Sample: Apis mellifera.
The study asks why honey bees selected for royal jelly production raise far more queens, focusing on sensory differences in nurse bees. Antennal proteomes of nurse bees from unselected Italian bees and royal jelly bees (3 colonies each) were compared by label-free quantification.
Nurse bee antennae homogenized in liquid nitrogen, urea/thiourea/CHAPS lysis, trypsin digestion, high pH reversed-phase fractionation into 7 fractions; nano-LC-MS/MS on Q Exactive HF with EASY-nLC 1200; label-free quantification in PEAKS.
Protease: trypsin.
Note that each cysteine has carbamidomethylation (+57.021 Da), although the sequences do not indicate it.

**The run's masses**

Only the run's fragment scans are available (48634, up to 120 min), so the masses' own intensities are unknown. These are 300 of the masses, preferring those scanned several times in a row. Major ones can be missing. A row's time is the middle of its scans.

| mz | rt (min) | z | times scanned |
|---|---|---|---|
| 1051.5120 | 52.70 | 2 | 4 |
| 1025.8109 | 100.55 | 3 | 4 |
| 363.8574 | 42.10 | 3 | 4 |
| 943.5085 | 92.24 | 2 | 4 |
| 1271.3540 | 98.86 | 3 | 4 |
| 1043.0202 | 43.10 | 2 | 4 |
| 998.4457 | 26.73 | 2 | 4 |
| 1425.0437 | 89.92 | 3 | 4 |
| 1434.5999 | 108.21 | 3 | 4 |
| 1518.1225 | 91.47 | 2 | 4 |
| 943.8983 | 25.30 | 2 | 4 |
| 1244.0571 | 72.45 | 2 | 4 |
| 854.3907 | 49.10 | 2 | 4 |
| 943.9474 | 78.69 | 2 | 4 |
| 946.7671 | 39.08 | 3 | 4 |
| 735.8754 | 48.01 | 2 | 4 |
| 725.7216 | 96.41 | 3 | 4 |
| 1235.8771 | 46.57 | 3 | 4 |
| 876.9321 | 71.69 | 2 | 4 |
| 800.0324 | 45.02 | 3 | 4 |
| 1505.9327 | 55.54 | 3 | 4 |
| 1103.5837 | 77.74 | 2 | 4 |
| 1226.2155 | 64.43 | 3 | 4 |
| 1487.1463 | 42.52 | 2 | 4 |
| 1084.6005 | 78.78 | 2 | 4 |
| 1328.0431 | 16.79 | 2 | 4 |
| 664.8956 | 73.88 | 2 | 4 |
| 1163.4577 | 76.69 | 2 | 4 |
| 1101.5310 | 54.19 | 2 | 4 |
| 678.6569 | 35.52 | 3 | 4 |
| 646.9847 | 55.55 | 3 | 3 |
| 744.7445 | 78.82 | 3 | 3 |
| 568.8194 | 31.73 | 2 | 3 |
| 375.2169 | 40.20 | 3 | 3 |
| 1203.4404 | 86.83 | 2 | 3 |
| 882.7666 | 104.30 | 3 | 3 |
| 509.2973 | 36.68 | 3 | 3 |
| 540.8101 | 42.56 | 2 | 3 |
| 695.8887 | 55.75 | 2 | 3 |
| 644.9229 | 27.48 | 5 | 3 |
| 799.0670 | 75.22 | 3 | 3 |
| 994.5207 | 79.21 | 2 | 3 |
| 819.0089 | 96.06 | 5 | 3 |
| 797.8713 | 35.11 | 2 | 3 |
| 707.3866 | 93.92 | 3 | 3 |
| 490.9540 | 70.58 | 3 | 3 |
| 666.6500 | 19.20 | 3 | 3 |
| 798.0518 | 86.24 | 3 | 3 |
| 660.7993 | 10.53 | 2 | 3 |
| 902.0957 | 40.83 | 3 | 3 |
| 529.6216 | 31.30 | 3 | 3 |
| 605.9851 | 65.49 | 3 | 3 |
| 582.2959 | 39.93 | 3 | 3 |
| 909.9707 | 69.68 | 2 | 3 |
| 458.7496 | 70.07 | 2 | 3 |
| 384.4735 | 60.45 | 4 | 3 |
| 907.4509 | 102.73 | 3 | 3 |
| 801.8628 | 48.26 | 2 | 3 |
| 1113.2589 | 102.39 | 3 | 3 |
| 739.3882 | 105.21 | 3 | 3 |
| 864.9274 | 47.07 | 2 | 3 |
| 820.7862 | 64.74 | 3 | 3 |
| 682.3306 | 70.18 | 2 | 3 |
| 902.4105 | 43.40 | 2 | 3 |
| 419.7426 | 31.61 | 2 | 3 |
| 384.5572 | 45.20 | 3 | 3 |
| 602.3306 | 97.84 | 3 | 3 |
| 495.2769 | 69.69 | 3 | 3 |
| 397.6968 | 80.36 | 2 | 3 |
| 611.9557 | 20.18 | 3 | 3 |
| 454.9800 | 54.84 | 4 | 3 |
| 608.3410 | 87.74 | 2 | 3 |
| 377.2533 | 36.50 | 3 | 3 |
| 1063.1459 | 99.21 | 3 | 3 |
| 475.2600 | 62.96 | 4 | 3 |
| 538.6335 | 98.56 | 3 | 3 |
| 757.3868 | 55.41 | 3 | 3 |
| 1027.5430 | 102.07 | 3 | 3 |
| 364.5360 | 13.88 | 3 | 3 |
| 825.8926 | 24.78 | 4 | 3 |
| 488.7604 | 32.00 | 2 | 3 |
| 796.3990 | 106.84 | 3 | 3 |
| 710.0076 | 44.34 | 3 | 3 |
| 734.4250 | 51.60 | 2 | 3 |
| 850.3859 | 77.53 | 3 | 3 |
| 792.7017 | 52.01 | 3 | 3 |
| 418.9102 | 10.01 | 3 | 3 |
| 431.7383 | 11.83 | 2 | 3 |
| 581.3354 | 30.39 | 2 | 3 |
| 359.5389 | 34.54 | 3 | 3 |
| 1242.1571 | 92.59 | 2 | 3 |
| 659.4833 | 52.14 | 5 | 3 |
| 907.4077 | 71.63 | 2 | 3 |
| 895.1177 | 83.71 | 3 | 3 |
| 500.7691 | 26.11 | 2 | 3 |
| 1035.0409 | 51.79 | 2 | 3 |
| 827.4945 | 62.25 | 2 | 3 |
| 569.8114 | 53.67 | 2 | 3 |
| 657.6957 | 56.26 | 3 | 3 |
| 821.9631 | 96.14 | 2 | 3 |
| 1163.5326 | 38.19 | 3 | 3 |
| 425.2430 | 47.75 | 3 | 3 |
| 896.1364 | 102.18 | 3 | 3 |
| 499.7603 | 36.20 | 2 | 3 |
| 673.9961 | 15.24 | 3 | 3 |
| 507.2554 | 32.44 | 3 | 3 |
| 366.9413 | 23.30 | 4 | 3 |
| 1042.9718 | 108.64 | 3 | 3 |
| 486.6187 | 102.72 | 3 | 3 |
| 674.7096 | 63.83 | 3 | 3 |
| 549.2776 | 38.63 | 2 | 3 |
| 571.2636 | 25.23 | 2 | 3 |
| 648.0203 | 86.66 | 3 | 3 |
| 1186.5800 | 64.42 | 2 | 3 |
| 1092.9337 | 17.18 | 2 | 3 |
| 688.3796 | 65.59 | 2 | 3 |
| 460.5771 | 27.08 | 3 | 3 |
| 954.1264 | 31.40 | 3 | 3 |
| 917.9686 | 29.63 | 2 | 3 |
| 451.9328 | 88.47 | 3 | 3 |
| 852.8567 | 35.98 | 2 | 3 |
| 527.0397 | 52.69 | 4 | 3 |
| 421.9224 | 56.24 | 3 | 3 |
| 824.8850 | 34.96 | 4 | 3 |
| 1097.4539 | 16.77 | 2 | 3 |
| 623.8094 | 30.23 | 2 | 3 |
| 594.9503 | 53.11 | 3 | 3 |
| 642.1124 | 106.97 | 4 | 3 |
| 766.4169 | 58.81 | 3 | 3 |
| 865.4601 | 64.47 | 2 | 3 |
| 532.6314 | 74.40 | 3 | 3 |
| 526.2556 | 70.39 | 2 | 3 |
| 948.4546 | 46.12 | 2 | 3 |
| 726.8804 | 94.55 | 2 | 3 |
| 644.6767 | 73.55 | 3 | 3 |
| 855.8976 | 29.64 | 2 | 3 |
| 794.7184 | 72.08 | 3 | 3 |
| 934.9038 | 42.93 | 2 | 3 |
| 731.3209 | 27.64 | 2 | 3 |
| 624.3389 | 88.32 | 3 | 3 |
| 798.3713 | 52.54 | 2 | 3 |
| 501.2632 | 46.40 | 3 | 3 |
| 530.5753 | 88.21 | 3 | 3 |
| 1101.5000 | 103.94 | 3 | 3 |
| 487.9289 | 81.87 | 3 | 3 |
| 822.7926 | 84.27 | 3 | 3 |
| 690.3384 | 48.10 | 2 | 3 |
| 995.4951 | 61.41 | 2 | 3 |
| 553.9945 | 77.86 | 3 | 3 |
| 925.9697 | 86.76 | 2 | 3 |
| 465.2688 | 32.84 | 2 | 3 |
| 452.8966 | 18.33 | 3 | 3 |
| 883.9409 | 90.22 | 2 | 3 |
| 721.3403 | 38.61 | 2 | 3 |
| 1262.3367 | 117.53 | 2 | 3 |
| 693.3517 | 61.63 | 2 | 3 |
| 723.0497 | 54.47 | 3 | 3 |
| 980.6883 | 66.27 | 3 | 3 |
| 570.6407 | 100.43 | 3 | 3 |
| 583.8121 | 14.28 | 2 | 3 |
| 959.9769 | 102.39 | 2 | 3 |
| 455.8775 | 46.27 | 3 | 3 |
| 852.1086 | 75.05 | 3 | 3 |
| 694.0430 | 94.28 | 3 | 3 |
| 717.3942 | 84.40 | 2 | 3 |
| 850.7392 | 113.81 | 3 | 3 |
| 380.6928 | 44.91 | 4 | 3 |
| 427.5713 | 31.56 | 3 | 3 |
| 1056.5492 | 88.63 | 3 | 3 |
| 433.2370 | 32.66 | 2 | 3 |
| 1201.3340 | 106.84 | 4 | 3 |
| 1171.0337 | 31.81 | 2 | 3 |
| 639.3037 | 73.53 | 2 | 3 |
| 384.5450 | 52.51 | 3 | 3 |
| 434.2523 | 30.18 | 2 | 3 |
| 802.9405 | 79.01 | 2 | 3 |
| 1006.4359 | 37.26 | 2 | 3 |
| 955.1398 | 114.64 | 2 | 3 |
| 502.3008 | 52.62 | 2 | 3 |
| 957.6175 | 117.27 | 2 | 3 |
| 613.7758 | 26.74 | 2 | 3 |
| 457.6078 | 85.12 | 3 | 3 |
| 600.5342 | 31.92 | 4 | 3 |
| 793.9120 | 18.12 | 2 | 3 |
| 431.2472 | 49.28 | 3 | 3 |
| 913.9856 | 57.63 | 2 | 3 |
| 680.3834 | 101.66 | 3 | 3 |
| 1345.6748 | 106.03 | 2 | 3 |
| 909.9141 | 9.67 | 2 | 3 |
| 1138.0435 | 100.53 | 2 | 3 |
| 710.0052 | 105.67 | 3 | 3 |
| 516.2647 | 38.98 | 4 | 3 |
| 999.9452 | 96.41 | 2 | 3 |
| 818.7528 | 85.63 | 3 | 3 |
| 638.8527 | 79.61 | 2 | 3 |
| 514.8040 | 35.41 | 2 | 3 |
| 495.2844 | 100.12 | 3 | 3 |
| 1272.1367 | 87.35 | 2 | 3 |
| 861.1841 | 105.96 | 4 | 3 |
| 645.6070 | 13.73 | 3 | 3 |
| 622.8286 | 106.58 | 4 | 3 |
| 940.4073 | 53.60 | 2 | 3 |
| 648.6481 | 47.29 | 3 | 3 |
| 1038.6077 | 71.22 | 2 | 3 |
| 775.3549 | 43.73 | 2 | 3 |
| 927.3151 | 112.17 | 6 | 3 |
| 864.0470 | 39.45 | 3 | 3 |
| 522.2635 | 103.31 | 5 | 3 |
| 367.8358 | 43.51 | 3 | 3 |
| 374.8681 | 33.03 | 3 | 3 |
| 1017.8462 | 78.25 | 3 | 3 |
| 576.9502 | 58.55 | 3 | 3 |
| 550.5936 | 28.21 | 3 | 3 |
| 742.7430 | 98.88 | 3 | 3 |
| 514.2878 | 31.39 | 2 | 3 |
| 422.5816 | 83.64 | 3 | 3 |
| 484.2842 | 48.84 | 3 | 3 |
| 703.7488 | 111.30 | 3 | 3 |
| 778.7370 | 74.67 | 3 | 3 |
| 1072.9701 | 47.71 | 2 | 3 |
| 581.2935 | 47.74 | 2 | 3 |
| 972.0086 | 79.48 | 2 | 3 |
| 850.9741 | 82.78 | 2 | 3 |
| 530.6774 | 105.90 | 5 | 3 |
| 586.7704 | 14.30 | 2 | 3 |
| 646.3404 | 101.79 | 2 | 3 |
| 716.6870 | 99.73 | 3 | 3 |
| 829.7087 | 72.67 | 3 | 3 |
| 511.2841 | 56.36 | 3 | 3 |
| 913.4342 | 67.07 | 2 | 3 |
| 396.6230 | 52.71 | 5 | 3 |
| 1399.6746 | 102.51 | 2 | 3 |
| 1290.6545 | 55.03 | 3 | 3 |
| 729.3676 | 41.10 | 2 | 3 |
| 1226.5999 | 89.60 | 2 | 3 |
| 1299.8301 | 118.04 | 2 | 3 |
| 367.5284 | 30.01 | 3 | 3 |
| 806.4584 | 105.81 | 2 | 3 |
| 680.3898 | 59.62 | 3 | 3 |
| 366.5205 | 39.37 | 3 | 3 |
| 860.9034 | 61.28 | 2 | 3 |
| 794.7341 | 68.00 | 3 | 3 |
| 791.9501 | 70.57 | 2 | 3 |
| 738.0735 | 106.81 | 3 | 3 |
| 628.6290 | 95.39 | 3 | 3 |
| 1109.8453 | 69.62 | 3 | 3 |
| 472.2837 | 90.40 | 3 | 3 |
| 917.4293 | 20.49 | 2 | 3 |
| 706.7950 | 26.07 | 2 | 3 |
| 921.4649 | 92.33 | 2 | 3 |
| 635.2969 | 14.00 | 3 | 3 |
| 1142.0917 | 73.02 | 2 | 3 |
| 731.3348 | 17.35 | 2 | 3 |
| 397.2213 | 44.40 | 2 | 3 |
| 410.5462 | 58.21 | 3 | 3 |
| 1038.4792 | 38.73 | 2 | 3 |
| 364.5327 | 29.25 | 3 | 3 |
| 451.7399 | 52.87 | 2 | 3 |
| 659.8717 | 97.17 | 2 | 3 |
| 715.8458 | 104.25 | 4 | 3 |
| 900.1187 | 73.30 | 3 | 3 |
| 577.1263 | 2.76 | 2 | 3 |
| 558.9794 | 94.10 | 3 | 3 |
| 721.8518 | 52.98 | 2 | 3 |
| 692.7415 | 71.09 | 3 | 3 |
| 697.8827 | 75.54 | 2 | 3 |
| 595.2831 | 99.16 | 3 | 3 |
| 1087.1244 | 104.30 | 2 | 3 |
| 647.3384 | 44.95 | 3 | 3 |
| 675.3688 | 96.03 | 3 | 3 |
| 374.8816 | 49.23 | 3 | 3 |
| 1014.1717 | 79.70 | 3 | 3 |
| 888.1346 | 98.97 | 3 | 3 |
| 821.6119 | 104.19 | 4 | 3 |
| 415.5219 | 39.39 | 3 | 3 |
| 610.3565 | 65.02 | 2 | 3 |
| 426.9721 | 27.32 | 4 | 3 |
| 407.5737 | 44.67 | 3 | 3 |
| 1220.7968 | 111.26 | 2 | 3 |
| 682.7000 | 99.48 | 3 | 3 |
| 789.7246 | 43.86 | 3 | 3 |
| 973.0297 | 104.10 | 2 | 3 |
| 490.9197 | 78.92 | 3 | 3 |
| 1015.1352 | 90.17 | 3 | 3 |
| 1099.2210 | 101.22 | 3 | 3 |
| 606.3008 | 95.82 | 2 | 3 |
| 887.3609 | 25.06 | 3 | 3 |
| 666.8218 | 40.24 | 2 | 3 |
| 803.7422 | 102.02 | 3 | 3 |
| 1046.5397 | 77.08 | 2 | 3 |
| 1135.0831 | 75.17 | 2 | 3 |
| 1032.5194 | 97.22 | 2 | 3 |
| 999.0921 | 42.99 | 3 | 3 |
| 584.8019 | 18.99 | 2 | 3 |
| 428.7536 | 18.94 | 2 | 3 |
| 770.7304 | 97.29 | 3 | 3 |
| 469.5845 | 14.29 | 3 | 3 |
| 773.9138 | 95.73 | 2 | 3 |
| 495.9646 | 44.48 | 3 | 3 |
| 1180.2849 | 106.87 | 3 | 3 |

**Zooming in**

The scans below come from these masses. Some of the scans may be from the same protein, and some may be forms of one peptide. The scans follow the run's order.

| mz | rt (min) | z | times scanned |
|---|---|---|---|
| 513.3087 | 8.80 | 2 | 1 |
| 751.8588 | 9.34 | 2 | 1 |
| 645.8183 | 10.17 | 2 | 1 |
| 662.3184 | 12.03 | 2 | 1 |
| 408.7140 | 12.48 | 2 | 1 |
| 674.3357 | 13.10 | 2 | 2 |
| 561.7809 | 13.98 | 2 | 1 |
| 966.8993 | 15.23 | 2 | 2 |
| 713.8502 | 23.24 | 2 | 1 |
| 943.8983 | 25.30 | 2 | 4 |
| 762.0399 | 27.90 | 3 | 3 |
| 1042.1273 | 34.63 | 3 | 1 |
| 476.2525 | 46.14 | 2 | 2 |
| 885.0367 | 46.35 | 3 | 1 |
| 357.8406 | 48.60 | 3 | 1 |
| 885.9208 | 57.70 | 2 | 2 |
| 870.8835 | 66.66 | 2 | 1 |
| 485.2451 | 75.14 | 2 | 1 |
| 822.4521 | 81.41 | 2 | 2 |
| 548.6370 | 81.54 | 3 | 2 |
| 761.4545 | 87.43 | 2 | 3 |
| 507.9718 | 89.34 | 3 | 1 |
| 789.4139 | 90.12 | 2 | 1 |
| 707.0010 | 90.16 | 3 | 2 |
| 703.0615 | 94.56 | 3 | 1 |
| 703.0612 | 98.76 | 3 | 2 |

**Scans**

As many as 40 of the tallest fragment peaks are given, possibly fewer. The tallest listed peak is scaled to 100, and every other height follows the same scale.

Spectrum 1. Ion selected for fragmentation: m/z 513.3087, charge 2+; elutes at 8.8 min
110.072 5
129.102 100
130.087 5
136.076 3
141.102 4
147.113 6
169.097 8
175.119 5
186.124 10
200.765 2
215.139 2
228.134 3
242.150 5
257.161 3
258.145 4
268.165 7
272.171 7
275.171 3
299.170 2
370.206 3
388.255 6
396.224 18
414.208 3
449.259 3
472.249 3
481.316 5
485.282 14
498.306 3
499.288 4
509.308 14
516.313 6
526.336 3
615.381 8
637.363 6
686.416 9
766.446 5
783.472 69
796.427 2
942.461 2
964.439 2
Assignment: GGKPAVQLQK
Conf.: 0.99
Peak annotations:
mz,ion
129.102,y1-H2O
130.087,y1-NH3
147.113,y1
257.161,y2-H2O
258.145,y2-NH3
268.165,int(PAV)
275.171,y2
299.170,int(AVQ)
370.206,int(QLQ)
388.255,y3
396.224,int(PAVQ)
498.306,y4-H2O
499.288,y4-NH3
509.308,int(PAVQL)
516.313,y4
615.381,y5
637.363,int(PAVQLQ)
686.416,y6
766.446,y7-NH3
783.472,y7

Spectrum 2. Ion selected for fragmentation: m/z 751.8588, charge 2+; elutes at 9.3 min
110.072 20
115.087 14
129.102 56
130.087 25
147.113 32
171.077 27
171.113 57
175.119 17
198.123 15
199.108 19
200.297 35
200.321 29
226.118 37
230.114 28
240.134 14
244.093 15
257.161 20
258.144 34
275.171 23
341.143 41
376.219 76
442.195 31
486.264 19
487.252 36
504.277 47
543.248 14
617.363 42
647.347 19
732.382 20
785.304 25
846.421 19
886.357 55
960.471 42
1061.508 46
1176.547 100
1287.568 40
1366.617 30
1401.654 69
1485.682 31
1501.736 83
Assignment: TPQDTNNDIQTQK
Conf.: 0.99
Peak annotations:
mz,ion
129.102,y1-H2O
130.087,y1-NH3
147.113,y1
171.113,a2
198.123,int(PQ-CO)
199.108,b2
226.118,int(PQ)
230.114,int(QT)
244.093,int(QD)
257.161,y2-H2O
258.144,y2-NH3
275.171,y2
341.143,int(PQD)
376.219,y3
442.195,b4
486.264,y4-H2O
487.252,y4-NH3
504.277,y4
543.248,b5
617.363,y5
732.382,y6
846.421,y7
886.357,b8
960.471,y8
1061.508,y9
1176.547,y10
1287.568,y11-NH3
1401.654,y12

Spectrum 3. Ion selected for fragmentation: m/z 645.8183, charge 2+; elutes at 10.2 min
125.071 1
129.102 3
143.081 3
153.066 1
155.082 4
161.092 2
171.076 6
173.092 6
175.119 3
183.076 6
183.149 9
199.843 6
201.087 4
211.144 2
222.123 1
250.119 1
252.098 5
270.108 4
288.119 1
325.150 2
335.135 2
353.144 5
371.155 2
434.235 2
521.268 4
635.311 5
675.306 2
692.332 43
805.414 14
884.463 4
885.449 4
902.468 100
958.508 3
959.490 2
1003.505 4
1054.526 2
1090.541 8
Assignment: EASTPIGNSSATR
Conf.: 0.99
Peak annotations:
mz,ion
173.092,a2
175.119,y1
183.076,b2-H2O
183.149,int(PI-CO)
201.087,b2
211.144,int(PI)
270.108,b3-H2O
288.119,b3
371.155,b4-H2O
434.235,y4
521.268,y5
635.311,y6
675.306,y7-NH3
692.332,y7
805.414,y8
884.463,y9-H2O
885.449,y9-NH3
902.468,y9
1090.541,y11

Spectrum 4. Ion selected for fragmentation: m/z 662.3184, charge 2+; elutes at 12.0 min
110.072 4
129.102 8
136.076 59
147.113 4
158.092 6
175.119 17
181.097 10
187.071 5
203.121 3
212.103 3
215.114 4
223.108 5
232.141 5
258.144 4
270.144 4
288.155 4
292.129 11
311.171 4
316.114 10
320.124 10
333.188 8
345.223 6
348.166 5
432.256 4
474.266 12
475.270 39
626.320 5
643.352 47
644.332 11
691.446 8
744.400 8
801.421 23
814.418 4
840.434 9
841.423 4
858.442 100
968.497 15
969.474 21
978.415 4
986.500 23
Assignment: SSYQGGTPNVTGR
Conf.: 0.99
Peak annotations:
mz,ion
136.076,imm Y
158.092,y1-NH3
175.119,y1
212.103,int(PN)
215.114,y2-NH3
232.141,y2
258.144,int(VTG)
292.129,int(YQ)
311.171,int(PNV)
320.124,b3-H2O
333.188,y3
432.256,y4
626.320,y6-NH3
643.352,y6
744.400,y7
801.421,y8
840.434,y9-H2O
841.423,y9-NH3
858.442,y9
968.497,y10-H2O
969.474,y10-NH3
986.500,y10

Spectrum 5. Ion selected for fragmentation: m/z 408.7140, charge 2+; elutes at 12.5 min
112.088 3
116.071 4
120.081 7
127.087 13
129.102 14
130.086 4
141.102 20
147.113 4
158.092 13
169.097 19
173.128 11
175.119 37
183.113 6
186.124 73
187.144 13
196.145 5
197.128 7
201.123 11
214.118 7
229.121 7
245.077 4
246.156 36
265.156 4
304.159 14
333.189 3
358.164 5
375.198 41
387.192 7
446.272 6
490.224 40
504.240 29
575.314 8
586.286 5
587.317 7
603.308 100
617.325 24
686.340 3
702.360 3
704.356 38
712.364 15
Assignment: NVLDEAR
Conf.: 0.99
Peak annotations:
mz,ion
112.088,imm R-NH3
158.092,y1-NH3
175.119,y1
186.124,a2
214.118,b2
245.077,int(DE)
246.156,y2
375.198,y3
490.224,y4
586.286,y5-NH3
603.308,y5

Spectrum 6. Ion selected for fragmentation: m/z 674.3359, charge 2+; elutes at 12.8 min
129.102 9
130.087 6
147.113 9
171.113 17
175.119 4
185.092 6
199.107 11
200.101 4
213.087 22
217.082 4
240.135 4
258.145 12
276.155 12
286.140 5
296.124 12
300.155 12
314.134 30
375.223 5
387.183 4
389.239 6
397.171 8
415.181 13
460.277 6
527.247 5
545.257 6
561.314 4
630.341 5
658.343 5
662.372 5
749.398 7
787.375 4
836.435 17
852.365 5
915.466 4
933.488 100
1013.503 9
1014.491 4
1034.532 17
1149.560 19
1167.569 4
Assignment: TPDTPSSTTALEK
Conf.: 0.99
Peak annotations:
mz,ion
129.102,y1-H2O
130.087,y1-NH3
147.113,y1
171.113,a2
185.092,int(PS)
199.107,b2
213.087,int(PD)
217.082,int(DT)
258.145,y2-H2O
276.155,y2
286.140,a3
296.124,b3-H2O
314.134,b3
389.239,y3
397.171,b4-H2O
415.181,b4
460.277,y4
545.257,int(PSSTTA)
662.372,y6
749.398,y7
836.435,y8
933.488,y9
1034.532,y10
1149.560,y11

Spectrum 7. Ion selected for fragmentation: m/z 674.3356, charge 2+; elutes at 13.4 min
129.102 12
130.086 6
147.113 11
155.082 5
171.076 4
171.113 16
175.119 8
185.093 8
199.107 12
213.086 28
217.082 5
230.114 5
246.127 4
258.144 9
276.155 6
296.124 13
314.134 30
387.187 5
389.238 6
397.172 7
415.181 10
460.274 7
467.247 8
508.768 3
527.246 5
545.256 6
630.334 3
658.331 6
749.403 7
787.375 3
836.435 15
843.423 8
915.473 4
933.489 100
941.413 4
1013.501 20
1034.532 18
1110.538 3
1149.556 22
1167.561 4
Same precursor as scan 6. The peaks in common include scan 6's y2, y3, y4, y7, y8, y9, y10 and y11.
Assignment: TPDTPSSTTALEK
Conf.: 0.99
Peak annotations:
mz,ion
129.102,y1-H2O
130.086,y1-NH3
147.113,y1
171.113,a2
185.093,int(PS)
199.107,b2
213.086,int(PD)
217.082,int(DT)
258.144,y2-H2O
276.155,y2
296.124,b3-H2O
314.134,b3
387.187,a4
389.238,y3
397.172,b4-H2O
415.181,b4
460.274,y4
467.247,y9++
508.768,y10-H2O++
545.256,int(PSSTTA)
749.403,y7
836.435,y8
915.473,y9-H2O
933.489,y9
941.413,b10-H2O
1034.532,y10
1149.556,y11

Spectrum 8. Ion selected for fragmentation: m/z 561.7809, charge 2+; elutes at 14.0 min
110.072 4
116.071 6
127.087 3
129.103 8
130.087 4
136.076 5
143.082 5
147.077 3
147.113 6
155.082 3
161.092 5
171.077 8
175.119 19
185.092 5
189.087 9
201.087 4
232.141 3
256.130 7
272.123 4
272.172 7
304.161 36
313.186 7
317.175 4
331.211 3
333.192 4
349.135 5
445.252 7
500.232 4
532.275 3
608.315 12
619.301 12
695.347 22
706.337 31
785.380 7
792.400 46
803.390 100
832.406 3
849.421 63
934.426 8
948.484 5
Assignment: SSVGPSYNVGR
Conf.: 0.99
Peak annotations:
mz,ion
136.076,imm Y
147.077,a2
175.119,y1
232.141,y2
256.130,b3-H2O
331.211,y3
445.252,y4
608.315,y5
695.347,y6
792.400,y7
849.421,y8
948.484,y9
Likely also present: STMPSSIDER/2 at m/z 561.76, with b2 189.087, y2 304.161, y4 532.275, y5 619.301, y6 706.337, y7 803.390, y8 934.426

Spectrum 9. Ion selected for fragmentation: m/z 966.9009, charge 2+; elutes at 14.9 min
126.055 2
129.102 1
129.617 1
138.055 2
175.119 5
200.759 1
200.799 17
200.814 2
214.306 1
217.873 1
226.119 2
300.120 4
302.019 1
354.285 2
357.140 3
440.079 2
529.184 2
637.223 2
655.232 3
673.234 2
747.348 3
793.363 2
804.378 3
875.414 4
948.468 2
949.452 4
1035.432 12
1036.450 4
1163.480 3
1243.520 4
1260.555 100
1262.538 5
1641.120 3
Assignment: GSGDGPSDPGACAGCGNQLR
Conf.: 0.90
Peak annotations:
mz,ion
175.119,y1
226.119,int(PGA)
300.120,int(PSD)
357.140,int(DGPS)
655.232,b8-H2O
747.348,y6
804.378,y7
875.414,y8
1243.520,y12-NH3
1260.555,y12

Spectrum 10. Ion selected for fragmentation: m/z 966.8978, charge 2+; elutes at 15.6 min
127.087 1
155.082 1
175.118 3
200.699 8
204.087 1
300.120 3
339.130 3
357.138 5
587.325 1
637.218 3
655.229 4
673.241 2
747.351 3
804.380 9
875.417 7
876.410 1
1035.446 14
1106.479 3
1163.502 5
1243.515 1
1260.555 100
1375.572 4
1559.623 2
Same precursor as scan 9. Shared peaks include scan 9's y1, y6, y7, y8 and y12.
Assignment: GSGDGPSDPGACAGCGNQLR
Conf.: 0.99
Peak annotations:
mz,ion
127.087,int(GP-CO)
155.082,int(GP)
175.118,y1
300.120,int(PSD)
357.138,int(DGPS)
587.325,y5
655.229,b8-H2O
673.241,b8
747.351,y6
804.380,y7
875.417,y8
1035.446,y9
1106.479,y10
1163.502,y11
1260.555,y12
1375.572,y13

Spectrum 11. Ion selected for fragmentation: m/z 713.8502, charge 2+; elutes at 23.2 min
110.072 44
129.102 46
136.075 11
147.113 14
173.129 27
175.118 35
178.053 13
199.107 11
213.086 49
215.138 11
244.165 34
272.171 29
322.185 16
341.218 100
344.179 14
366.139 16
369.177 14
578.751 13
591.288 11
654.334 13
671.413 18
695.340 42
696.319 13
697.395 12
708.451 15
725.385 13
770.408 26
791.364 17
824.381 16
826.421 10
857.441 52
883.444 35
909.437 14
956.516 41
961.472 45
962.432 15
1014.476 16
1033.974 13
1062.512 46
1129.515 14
Assignment: SLPDMGTAPSEPPK
Conf.: 0.99
Peak annotations:
mz,ion
129.102,y1-H2O
147.113,y1
173.129,a2
244.165,y2
341.218,y3
654.334,y6
725.385,y7
826.421,y8
883.444,y9
1014.476,y10
1129.515,y11

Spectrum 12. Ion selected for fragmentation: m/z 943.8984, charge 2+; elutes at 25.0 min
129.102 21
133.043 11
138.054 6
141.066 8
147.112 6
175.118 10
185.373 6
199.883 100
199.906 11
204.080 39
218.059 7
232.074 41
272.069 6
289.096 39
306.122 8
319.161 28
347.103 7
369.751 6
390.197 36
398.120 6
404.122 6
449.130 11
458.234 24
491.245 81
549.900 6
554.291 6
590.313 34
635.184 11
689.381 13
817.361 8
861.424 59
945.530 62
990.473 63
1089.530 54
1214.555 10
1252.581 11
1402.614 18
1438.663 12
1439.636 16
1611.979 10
Assignment: CAGCGEYVEGDVVTAGDK
Conf.: 0.99
Peak annotations:
mz,ion
129.102,y1-H2O
133.043,a1
147.112,y1
204.080,a2
218.059,int(GC)
232.074,b2
289.096,b3
319.161,y3
347.103,int(CGE)
390.197,y4
404.122,int(GCGE)
449.130,b4
491.245,y5
590.313,y6
635.184,b6
689.381,y7
861.424,y9
990.473,y10
1089.530,y11
1438.663,y14

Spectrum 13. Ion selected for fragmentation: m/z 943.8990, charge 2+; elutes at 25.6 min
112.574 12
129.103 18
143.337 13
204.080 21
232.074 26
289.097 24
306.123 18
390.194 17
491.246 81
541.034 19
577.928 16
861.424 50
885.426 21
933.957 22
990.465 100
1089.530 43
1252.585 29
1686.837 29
Same precursor as scan 12. Recurring here: scan 12's b2, b3, y4, y5, y9, y10 and y11.
Assignment: CAGCGEYVEGDVVTAGDK
Conf.: 0.90
Peak annotations:
mz,ion
129.103,y1-H2O
204.080,a2
232.074,b2
289.097,b3
390.194,y4
491.246,y5
861.424,y9
990.465,y10
1089.530,y11
1252.585,y12

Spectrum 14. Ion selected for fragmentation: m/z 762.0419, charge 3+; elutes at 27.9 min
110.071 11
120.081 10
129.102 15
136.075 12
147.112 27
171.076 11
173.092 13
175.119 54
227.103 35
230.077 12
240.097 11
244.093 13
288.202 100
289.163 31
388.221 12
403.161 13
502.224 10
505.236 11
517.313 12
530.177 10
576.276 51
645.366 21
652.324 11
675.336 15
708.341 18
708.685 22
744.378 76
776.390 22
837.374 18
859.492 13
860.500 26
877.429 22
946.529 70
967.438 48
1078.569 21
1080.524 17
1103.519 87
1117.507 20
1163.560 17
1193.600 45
Assignment: LEGVHNSTEITPETTVATDGGR
Conf.: 0.90
Peak annotations:
mz,ion
110.071,imm H
175.119,y1
230.077,int(DGG)
289.163,y3
505.236,y5
576.276,y6
675.336,y7
776.390,y8
877.429,y9
967.438,b9
1080.524,b10
1103.519,y11
1163.560,b11-H2O

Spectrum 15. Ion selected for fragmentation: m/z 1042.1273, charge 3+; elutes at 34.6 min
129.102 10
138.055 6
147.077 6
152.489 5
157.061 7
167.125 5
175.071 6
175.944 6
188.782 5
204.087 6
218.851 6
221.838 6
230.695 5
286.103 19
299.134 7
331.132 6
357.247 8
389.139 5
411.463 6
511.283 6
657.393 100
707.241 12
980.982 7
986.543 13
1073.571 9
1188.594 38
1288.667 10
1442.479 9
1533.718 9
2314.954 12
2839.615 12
Assignment: SSENDSESNEEQKQEDVDSSELPNSVLK isolated at M+1
Conf.: 0.35
Close rivals: SSENDSESN[+0.9840]EEQKQEDVDSSELPNSVLK, 0.10; SSEN[+0.9840]DSESNEEQKQEDVDSSELPNSVLK, 0.10
Peak annotations, assuming the first:
mz,ion
129.102,y1-H2O
147.077,a2
157.061,b2-H2O
175.071,b2
286.103,b3-H2O
299.134,int(PNS)
511.283,int(PNSVL)
657.393,y6
986.543,y9
1073.571,y10
1188.594,y11

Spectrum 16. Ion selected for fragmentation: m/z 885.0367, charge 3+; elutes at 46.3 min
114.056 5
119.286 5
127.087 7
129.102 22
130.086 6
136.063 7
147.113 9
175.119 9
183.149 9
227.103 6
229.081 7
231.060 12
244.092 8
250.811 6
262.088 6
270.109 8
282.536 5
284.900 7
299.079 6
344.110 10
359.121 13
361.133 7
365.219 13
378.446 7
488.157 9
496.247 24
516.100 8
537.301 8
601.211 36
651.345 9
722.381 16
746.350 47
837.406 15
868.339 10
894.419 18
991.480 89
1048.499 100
Assignment: [+42.0106]-ADDQEANNTCEDSLGPGDANTAFAK
Conf.: 0.99
Peak annotations:
mz,ion
114.056,b1
129.102,y1-H2O
130.086,y1-NH3
147.113,y1
229.081,b2
231.060,int(DD)
244.092,int(DQ)
270.109,int(PGD)
344.110,b3
359.121,int(DDQ)
365.219,y3
496.247,y10++
537.301,y5
601.211,b5
651.345,y6
722.381,y7
837.406,y8
894.419,y9
991.480,y10
1048.499,y11

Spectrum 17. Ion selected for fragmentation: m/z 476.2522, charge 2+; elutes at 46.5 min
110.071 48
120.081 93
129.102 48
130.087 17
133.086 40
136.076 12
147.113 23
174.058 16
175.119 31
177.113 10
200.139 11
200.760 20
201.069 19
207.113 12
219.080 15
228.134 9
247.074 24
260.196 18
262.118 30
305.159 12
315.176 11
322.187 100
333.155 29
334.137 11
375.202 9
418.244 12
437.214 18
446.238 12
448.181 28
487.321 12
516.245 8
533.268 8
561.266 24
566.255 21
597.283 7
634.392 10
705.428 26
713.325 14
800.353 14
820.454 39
Assignment: MDAFNIIK
Conf.: 0.99
Peak annotations:
mz,ion
120.081,imm F
129.102,y1-H2O
130.087,y1-NH3
147.113,y1
219.080,a2
247.074,b2
260.196,y2
333.155,int(AFN)
334.137,int(DAF)
375.202,int(FNI)
446.238,int(AFNI)
448.181,int(DAFN)
487.321,y4
634.392,y5
705.428,y6
820.454,y7

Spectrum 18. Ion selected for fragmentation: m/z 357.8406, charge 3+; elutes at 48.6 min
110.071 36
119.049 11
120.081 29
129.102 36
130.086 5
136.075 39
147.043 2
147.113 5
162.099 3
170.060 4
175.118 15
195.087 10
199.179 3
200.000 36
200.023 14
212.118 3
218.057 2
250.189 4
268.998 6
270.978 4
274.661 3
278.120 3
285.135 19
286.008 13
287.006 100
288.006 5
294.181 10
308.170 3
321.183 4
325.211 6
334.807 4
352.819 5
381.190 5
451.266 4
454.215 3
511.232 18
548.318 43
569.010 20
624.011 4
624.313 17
Assignment: YFHIGCFK
Conf.: 0.99
Peak annotations:
mz,ion
110.071,imm H
120.081,imm F
129.102,y1-H2O
130.086,y1-NH3
136.075,imm Y
147.113,y1
294.181,y2
308.170,int(HIG)
381.190,y6++
454.215,y3
511.232,y4
624.313,y5

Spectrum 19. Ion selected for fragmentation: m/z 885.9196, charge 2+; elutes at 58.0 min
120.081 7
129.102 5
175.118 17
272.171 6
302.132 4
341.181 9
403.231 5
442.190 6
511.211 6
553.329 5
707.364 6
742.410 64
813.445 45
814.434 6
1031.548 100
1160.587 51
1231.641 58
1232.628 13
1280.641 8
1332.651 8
Assignment: no reliable match

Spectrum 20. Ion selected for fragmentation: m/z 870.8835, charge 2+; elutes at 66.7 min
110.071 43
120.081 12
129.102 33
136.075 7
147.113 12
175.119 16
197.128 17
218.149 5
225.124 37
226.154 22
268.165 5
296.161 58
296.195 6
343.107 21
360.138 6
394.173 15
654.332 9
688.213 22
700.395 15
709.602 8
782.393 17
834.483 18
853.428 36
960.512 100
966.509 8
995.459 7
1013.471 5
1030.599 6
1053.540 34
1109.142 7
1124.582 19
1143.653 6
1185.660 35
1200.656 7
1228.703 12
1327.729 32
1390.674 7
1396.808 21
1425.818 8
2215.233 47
Assignment: CAQ[-17.0265]CNASLAQGGFFAR
Conf.: 0.45
Close rivals: CAQCN[-17.0265]ASLAQGGFFAR, 0.25
Peak annotations, assuming the first:
mz,ion
120.081,imm F
175.119,y1
343.107,b3
654.332,y6
688.213,b6
782.393,y7
853.428,y8
966.509,y9
1053.540,y10
1124.582,y11

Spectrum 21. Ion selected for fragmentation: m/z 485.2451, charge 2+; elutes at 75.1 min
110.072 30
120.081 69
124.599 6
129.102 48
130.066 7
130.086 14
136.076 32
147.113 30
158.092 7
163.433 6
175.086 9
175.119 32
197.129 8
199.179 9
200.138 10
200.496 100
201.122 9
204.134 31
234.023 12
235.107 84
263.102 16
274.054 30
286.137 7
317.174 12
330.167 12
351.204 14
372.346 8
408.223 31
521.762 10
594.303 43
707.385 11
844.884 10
Assignment: DFIWGFGK
Conf.: 0.85
Close rivals: DFLWGFGK, 0.10
Peak annotations, assuming the first:
mz,ion
120.081,imm F
129.102,y1-H2O
130.086,y1-NH3
147.113,y1
204.134,y2
235.107,a2
263.102,b2
351.204,y3
408.223,y4
594.303,y5
707.385,y6

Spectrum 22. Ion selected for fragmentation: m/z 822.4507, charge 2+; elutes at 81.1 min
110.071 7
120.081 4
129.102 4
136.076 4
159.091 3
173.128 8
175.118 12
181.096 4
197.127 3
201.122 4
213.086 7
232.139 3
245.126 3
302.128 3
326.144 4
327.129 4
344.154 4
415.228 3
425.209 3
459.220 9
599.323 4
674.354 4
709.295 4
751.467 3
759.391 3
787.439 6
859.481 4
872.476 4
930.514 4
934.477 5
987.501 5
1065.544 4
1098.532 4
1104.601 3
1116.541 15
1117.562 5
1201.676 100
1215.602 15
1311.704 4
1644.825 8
Assignment: QTNVPFGLIISPMAR
Conf.: 0.90
Peak annotations:
mz,ion
120.081,imm F
175.118,y1
197.127,int(VP)
213.086,b2-NH3
245.126,int(PF)
326.144,b3-H2O
327.129,b3-NH3
344.154,b3
415.228,int(PFGL)
425.209,b4-H2O
674.354,y6
787.439,y7
1104.601,y10
1201.676,y11
Likely also present: LSTEVEDLQIEVDR/2 at m/z 823.42, with b2 201.122, y6 759.391, y7 872.476, y8 987.501, y9 1116.541

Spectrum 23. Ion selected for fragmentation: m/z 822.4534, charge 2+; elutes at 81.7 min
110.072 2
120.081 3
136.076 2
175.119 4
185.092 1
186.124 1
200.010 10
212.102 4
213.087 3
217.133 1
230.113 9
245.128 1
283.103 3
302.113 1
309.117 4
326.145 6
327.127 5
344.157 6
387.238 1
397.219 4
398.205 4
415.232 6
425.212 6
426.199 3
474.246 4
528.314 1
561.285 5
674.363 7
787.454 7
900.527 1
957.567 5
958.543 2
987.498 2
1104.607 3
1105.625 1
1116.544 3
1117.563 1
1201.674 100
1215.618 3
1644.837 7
The same precursor as scan 22. The peaks in common include that scan's b3, y1, y6, y7, y10 and y11.
Assignment: QTNVPFGLIISPMAR
Conf.: 0.99
Peak annotations:
mz,ion
120.081,imm F
175.119,y1
185.092,int(SP)
212.102,b2-H2O
213.087,b2-NH3
217.133,int(PF-CO)
230.113,b2
245.128,int(PF)
326.145,b3-H2O
327.127,b3-NH3
344.157,b3
415.232,int(PFGL)
425.212,b4-H2O
426.199,b4-NH3
474.246,y4
528.314,int(PFGLI)
561.285,y5
674.363,y6
787.454,y7
900.527,y8
957.567,y9
1104.607,y10
1201.674,y11

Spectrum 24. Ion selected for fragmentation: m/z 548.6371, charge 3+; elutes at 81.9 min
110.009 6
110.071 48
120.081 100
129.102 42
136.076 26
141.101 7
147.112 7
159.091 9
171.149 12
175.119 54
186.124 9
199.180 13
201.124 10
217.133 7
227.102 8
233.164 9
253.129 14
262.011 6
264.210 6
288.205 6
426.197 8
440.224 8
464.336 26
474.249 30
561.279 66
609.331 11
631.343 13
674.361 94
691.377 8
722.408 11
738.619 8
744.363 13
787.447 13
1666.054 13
Same neutral mass as scan 22, in a different charge state. Shared peaks include scan 22's y1, y6 and y7.
Assignment: QTNVPFGLIISPMAR
Conf.: 0.90
Peak annotations:
mz,ion
120.081,imm F
175.119,y1
201.124,int(IS)
426.197,b4-NH3
474.249,y4
561.279,y5
674.361,y6
744.363,b7
787.447,y7

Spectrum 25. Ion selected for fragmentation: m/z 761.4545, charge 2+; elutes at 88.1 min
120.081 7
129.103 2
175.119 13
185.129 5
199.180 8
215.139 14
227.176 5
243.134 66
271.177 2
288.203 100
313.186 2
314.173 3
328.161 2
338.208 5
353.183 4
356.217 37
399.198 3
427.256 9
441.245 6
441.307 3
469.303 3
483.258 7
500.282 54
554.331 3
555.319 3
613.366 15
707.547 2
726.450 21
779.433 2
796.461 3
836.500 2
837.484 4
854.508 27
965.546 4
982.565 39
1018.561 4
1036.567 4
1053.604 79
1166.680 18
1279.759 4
Assignment: LELIAQQLIPDIR
Conf.: 0.99
Peak annotations:
mz,ion
175.119,y1
185.129,int(IA)
199.180,int(LI-CO)
215.139,a2
227.176,int(LI)
243.134,b2
271.177,y2-NH3
288.203,y2
313.186,int(IAQ)
328.161,int(AQQ)
338.208,b3-H2O
356.217,b3
427.256,int(ELIA)
441.245,int(IAQQ)
441.307,a4
469.303,b4
483.258,y4-NH3
500.282,y4
613.366,y5
726.450,y6
779.433,b7-NH3
796.461,b7
836.500,y7-H2O
837.484,y7-NH3
854.508,y7
965.546,y8-NH3
982.565,y8
1053.604,y9
1166.680,y10

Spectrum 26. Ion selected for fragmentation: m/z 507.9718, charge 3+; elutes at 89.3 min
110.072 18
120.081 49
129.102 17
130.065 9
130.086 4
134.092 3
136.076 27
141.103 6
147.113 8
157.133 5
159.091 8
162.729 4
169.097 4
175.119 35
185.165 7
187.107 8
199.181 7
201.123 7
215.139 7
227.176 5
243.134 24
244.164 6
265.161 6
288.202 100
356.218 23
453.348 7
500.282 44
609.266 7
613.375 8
Same neutral mass as scan 25, at another charge. Shared peaks include scan 25's b2, b3, y1, y2 and y4.
Assignment: LELIAQQLIPDIR
Conf.: 0.99
Peak annotations:
mz,ion
175.119,y1
199.181,int(LI-CO)
215.139,a2
227.176,int(LI)
243.134,b2
288.202,y2
356.218,b3
500.282,y4

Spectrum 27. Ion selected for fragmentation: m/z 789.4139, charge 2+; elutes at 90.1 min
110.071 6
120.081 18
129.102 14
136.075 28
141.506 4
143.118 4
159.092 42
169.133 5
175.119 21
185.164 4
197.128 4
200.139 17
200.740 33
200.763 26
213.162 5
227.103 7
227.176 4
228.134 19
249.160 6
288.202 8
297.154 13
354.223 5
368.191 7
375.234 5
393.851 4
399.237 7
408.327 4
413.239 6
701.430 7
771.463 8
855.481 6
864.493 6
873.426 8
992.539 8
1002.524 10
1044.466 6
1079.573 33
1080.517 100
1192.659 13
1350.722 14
Assignment: VLWVPFSMQDSLR
Conf.: 0.60
Peak annotations:
mz,ion
120.081,imm F
159.092,imm W
175.119,y1
185.164,a2
213.162,b2
288.202,y2
375.234,y3
399.237,b3
1080.517,y9

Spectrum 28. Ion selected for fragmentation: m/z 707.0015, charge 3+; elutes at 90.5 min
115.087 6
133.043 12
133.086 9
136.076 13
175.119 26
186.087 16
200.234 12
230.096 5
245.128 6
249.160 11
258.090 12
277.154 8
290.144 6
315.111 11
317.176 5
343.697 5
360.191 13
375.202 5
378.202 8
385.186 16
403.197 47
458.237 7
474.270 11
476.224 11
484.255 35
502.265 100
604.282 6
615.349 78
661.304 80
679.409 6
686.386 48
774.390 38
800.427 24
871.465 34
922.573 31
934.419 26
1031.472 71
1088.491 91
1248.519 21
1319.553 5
Assignment: none found

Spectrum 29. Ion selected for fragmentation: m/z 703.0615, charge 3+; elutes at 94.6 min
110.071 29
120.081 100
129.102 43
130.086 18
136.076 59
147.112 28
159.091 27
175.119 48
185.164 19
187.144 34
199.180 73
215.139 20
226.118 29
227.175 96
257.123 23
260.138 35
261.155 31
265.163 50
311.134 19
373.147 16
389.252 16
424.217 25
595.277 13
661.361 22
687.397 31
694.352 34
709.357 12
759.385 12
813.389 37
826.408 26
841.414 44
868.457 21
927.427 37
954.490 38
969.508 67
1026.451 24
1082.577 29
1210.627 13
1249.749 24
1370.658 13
Assignment: LLIVQGLCQLTENHVTIR
Conf.: 0.90
Peak annotations:
mz,ion
110.071,imm H
175.119,y1
199.180,a2
227.175,b2
389.252,y3
826.408,y14-NH3++
868.457,y7
969.508,y8
1082.577,y9
1370.658,y11

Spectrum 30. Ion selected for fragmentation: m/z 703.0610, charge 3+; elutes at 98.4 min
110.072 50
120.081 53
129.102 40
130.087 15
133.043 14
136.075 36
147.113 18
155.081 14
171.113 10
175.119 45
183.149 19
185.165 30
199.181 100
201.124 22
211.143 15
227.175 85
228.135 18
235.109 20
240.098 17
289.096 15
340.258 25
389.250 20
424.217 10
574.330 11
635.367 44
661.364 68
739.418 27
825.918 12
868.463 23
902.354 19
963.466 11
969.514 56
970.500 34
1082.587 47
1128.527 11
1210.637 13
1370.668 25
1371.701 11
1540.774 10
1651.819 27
The same precursor as scan 29, but 4 min later. The peaks in common include scan 29's b2, y1, y3, y7, y8, y9 and y11.
Assignment: LLIVQGLCQLTENHVTIR
Conf.: 0.99
Peak annotations:
mz,ion
110.072,imm H
133.043,imm C(cam)
171.113,int(GL)
175.119,y1
199.181,a2
201.124,int(VT)
227.175,b2
228.135,int(VQ)
289.096,int(CQ)
340.258,b3
389.250,y3
739.418,y6
825.918,y14-H2O++
868.463,y7
969.514,y8
1082.587,y9
1210.637,y10
1370.668,y11
1540.774,y13
1651.819,y14-NH3

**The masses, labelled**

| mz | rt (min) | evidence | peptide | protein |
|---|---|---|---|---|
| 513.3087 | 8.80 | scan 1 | GGKPAVQLQK | 60S ribosomal protein L23a (A0A7M7R3T9) |
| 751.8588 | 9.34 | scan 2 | TPQDTNNDIQTQK | Microtubule-associated protein (A0A7M7MSL2) |
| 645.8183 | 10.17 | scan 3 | EASTPIGNSSATR | Actin-binding LIM protein 2 isoform X13 (A0A7M7MUZ3) |
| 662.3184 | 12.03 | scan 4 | SSYQGGTPNVTGR | Protein transport protein Sec24C (A0A7M7MSD0) |
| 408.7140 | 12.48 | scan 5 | NVLDEAR | V-type proton ATPase subunit E (A0A7M7R8S2) |
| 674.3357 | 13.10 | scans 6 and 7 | TPDTPSSTTALEK | Microtubule-associated protein (A0A7M7MSL2) |
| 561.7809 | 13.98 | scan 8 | SSVGPSYNVGR | Actin-binding LIM protein 2 isoform X13 (A0A7M7MUZ3) |
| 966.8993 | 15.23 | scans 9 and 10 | GSGDGPSDPGACAGCGNQLR | Actin-binding LIM protein 2 isoform X13 (A0A7M7MUZ3) |
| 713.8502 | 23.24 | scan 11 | SLPDMGTAPSEPPK | Actin-binding LIM protein 2 isoform X13 (A0A7M7MUZ3) |
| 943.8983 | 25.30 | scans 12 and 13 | CAGCGEYVEGDVVTAGDK | Actin-binding LIM protein 2 isoform X13 (A0A7M7MUZ3) |
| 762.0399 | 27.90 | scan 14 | LEGVHNSTEITPETTVATDGGR | SEC23-interacting protein isoform X1 (A0A7M7GK08) |
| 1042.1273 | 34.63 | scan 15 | SSENDSESNEEQKQEDVDSSELPNSVLK isolated at M+1 (only a guess) | SEC23-interacting protein isoform X1 (A0A7M7GK08), if the peptide is right |
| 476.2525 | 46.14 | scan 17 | MDAFNIIK | 60S ribosomal protein L23a (A0A7M7R3T9) |
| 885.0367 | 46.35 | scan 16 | [+42.0106]-ADDQEANNTCEDSLGPGDANTAFAK | Pkc |
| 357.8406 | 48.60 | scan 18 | YFHIGCFK | Actin-binding LIM protein 2 isoform X13 (A0A7M7MUZ3) |
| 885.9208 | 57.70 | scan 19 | no label | - |
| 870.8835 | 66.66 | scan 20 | CAQ[-17.0265]CNASLAQGGFFAR (only a guess) | Actin-binding LIM protein 2 isoform X13 (A0A7M7MUZ3), if the peptide is right |
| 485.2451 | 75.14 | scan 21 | DFIWGFGK | Pkc |
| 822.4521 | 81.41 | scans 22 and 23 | QTNVPFGLIISPMAR | Protein transport protein Sec24C (A0A7M7MSD0) |
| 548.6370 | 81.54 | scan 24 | QTNVPFGLIISPMAR | Protein transport protein Sec24C (A0A7M7MSD0) |
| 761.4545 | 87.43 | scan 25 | LELIAQQLIPDIR | V-type proton ATPase subunit E (A0A7M7R8S2) |
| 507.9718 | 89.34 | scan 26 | LELIAQQLIPDIR | V-type proton ATPase subunit E (A0A7M7R8S2) |
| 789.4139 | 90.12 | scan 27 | VLWVPFSMQDSLR (uncertain) | SEC23-interacting protein isoform X1 (A0A7M7GK08), if the peptide is right |
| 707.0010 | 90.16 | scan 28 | no label | - |
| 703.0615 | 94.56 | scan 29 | LLIVQGLCQLTENHVTIR | V-type proton ATPase subunit E (A0A7M7R8S2) |
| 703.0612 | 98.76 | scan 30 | LLIVQGLCQLTENHVTIR | V-type proton ATPase subunit E (A0A7M7R8S2) |

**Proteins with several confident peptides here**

- Scans 1 and 17: 2 peptides of 60S ribosomal protein L23a (409637, A0A7M7R3T9). These scans cover residues 96-105 and 156-163 of its 241 residues.
- Scans 2, 6 and 7: 2 peptides of Microtubule-associated protein (LOC409539, A0A7M7MSL2). These scans cover residues 934-946 and 1087-1099 of its 1348 residues.
- Scans 3, 8, 9, 10, 11, 12, 13 and 18: 6 peptides of Actin-binding LIM protein 2 isoform X13 (LOC726349, A0A7M7MUZ3). These scans cover residues 53-60, 94-111, 154-186, 607-617 and 750-763 of its 824 residues. Scan 20 may belong here too.
- Scans 4, 22, 23 and 24: 2 peptides of Protein transport protein Sec24C (LOC409439, A0A7M7MSD0). These scans cover residues 500-512 and 593-607 of its 1298 residues.
- Scans 5, 25, 26, 29 and 30: 3 peptides of V-type proton ATPase subunit E (LOC552720, A0A7M7R8S2). These scans cover residues 93-99, 118-135 and 200-212 of its 226 residues.
- Scans 16 and 21: 2 peptides of Protein kinase C (Pkc, A0A7M6UV25). These scans cover residues 2-26 and 64-71 of its 673 residues.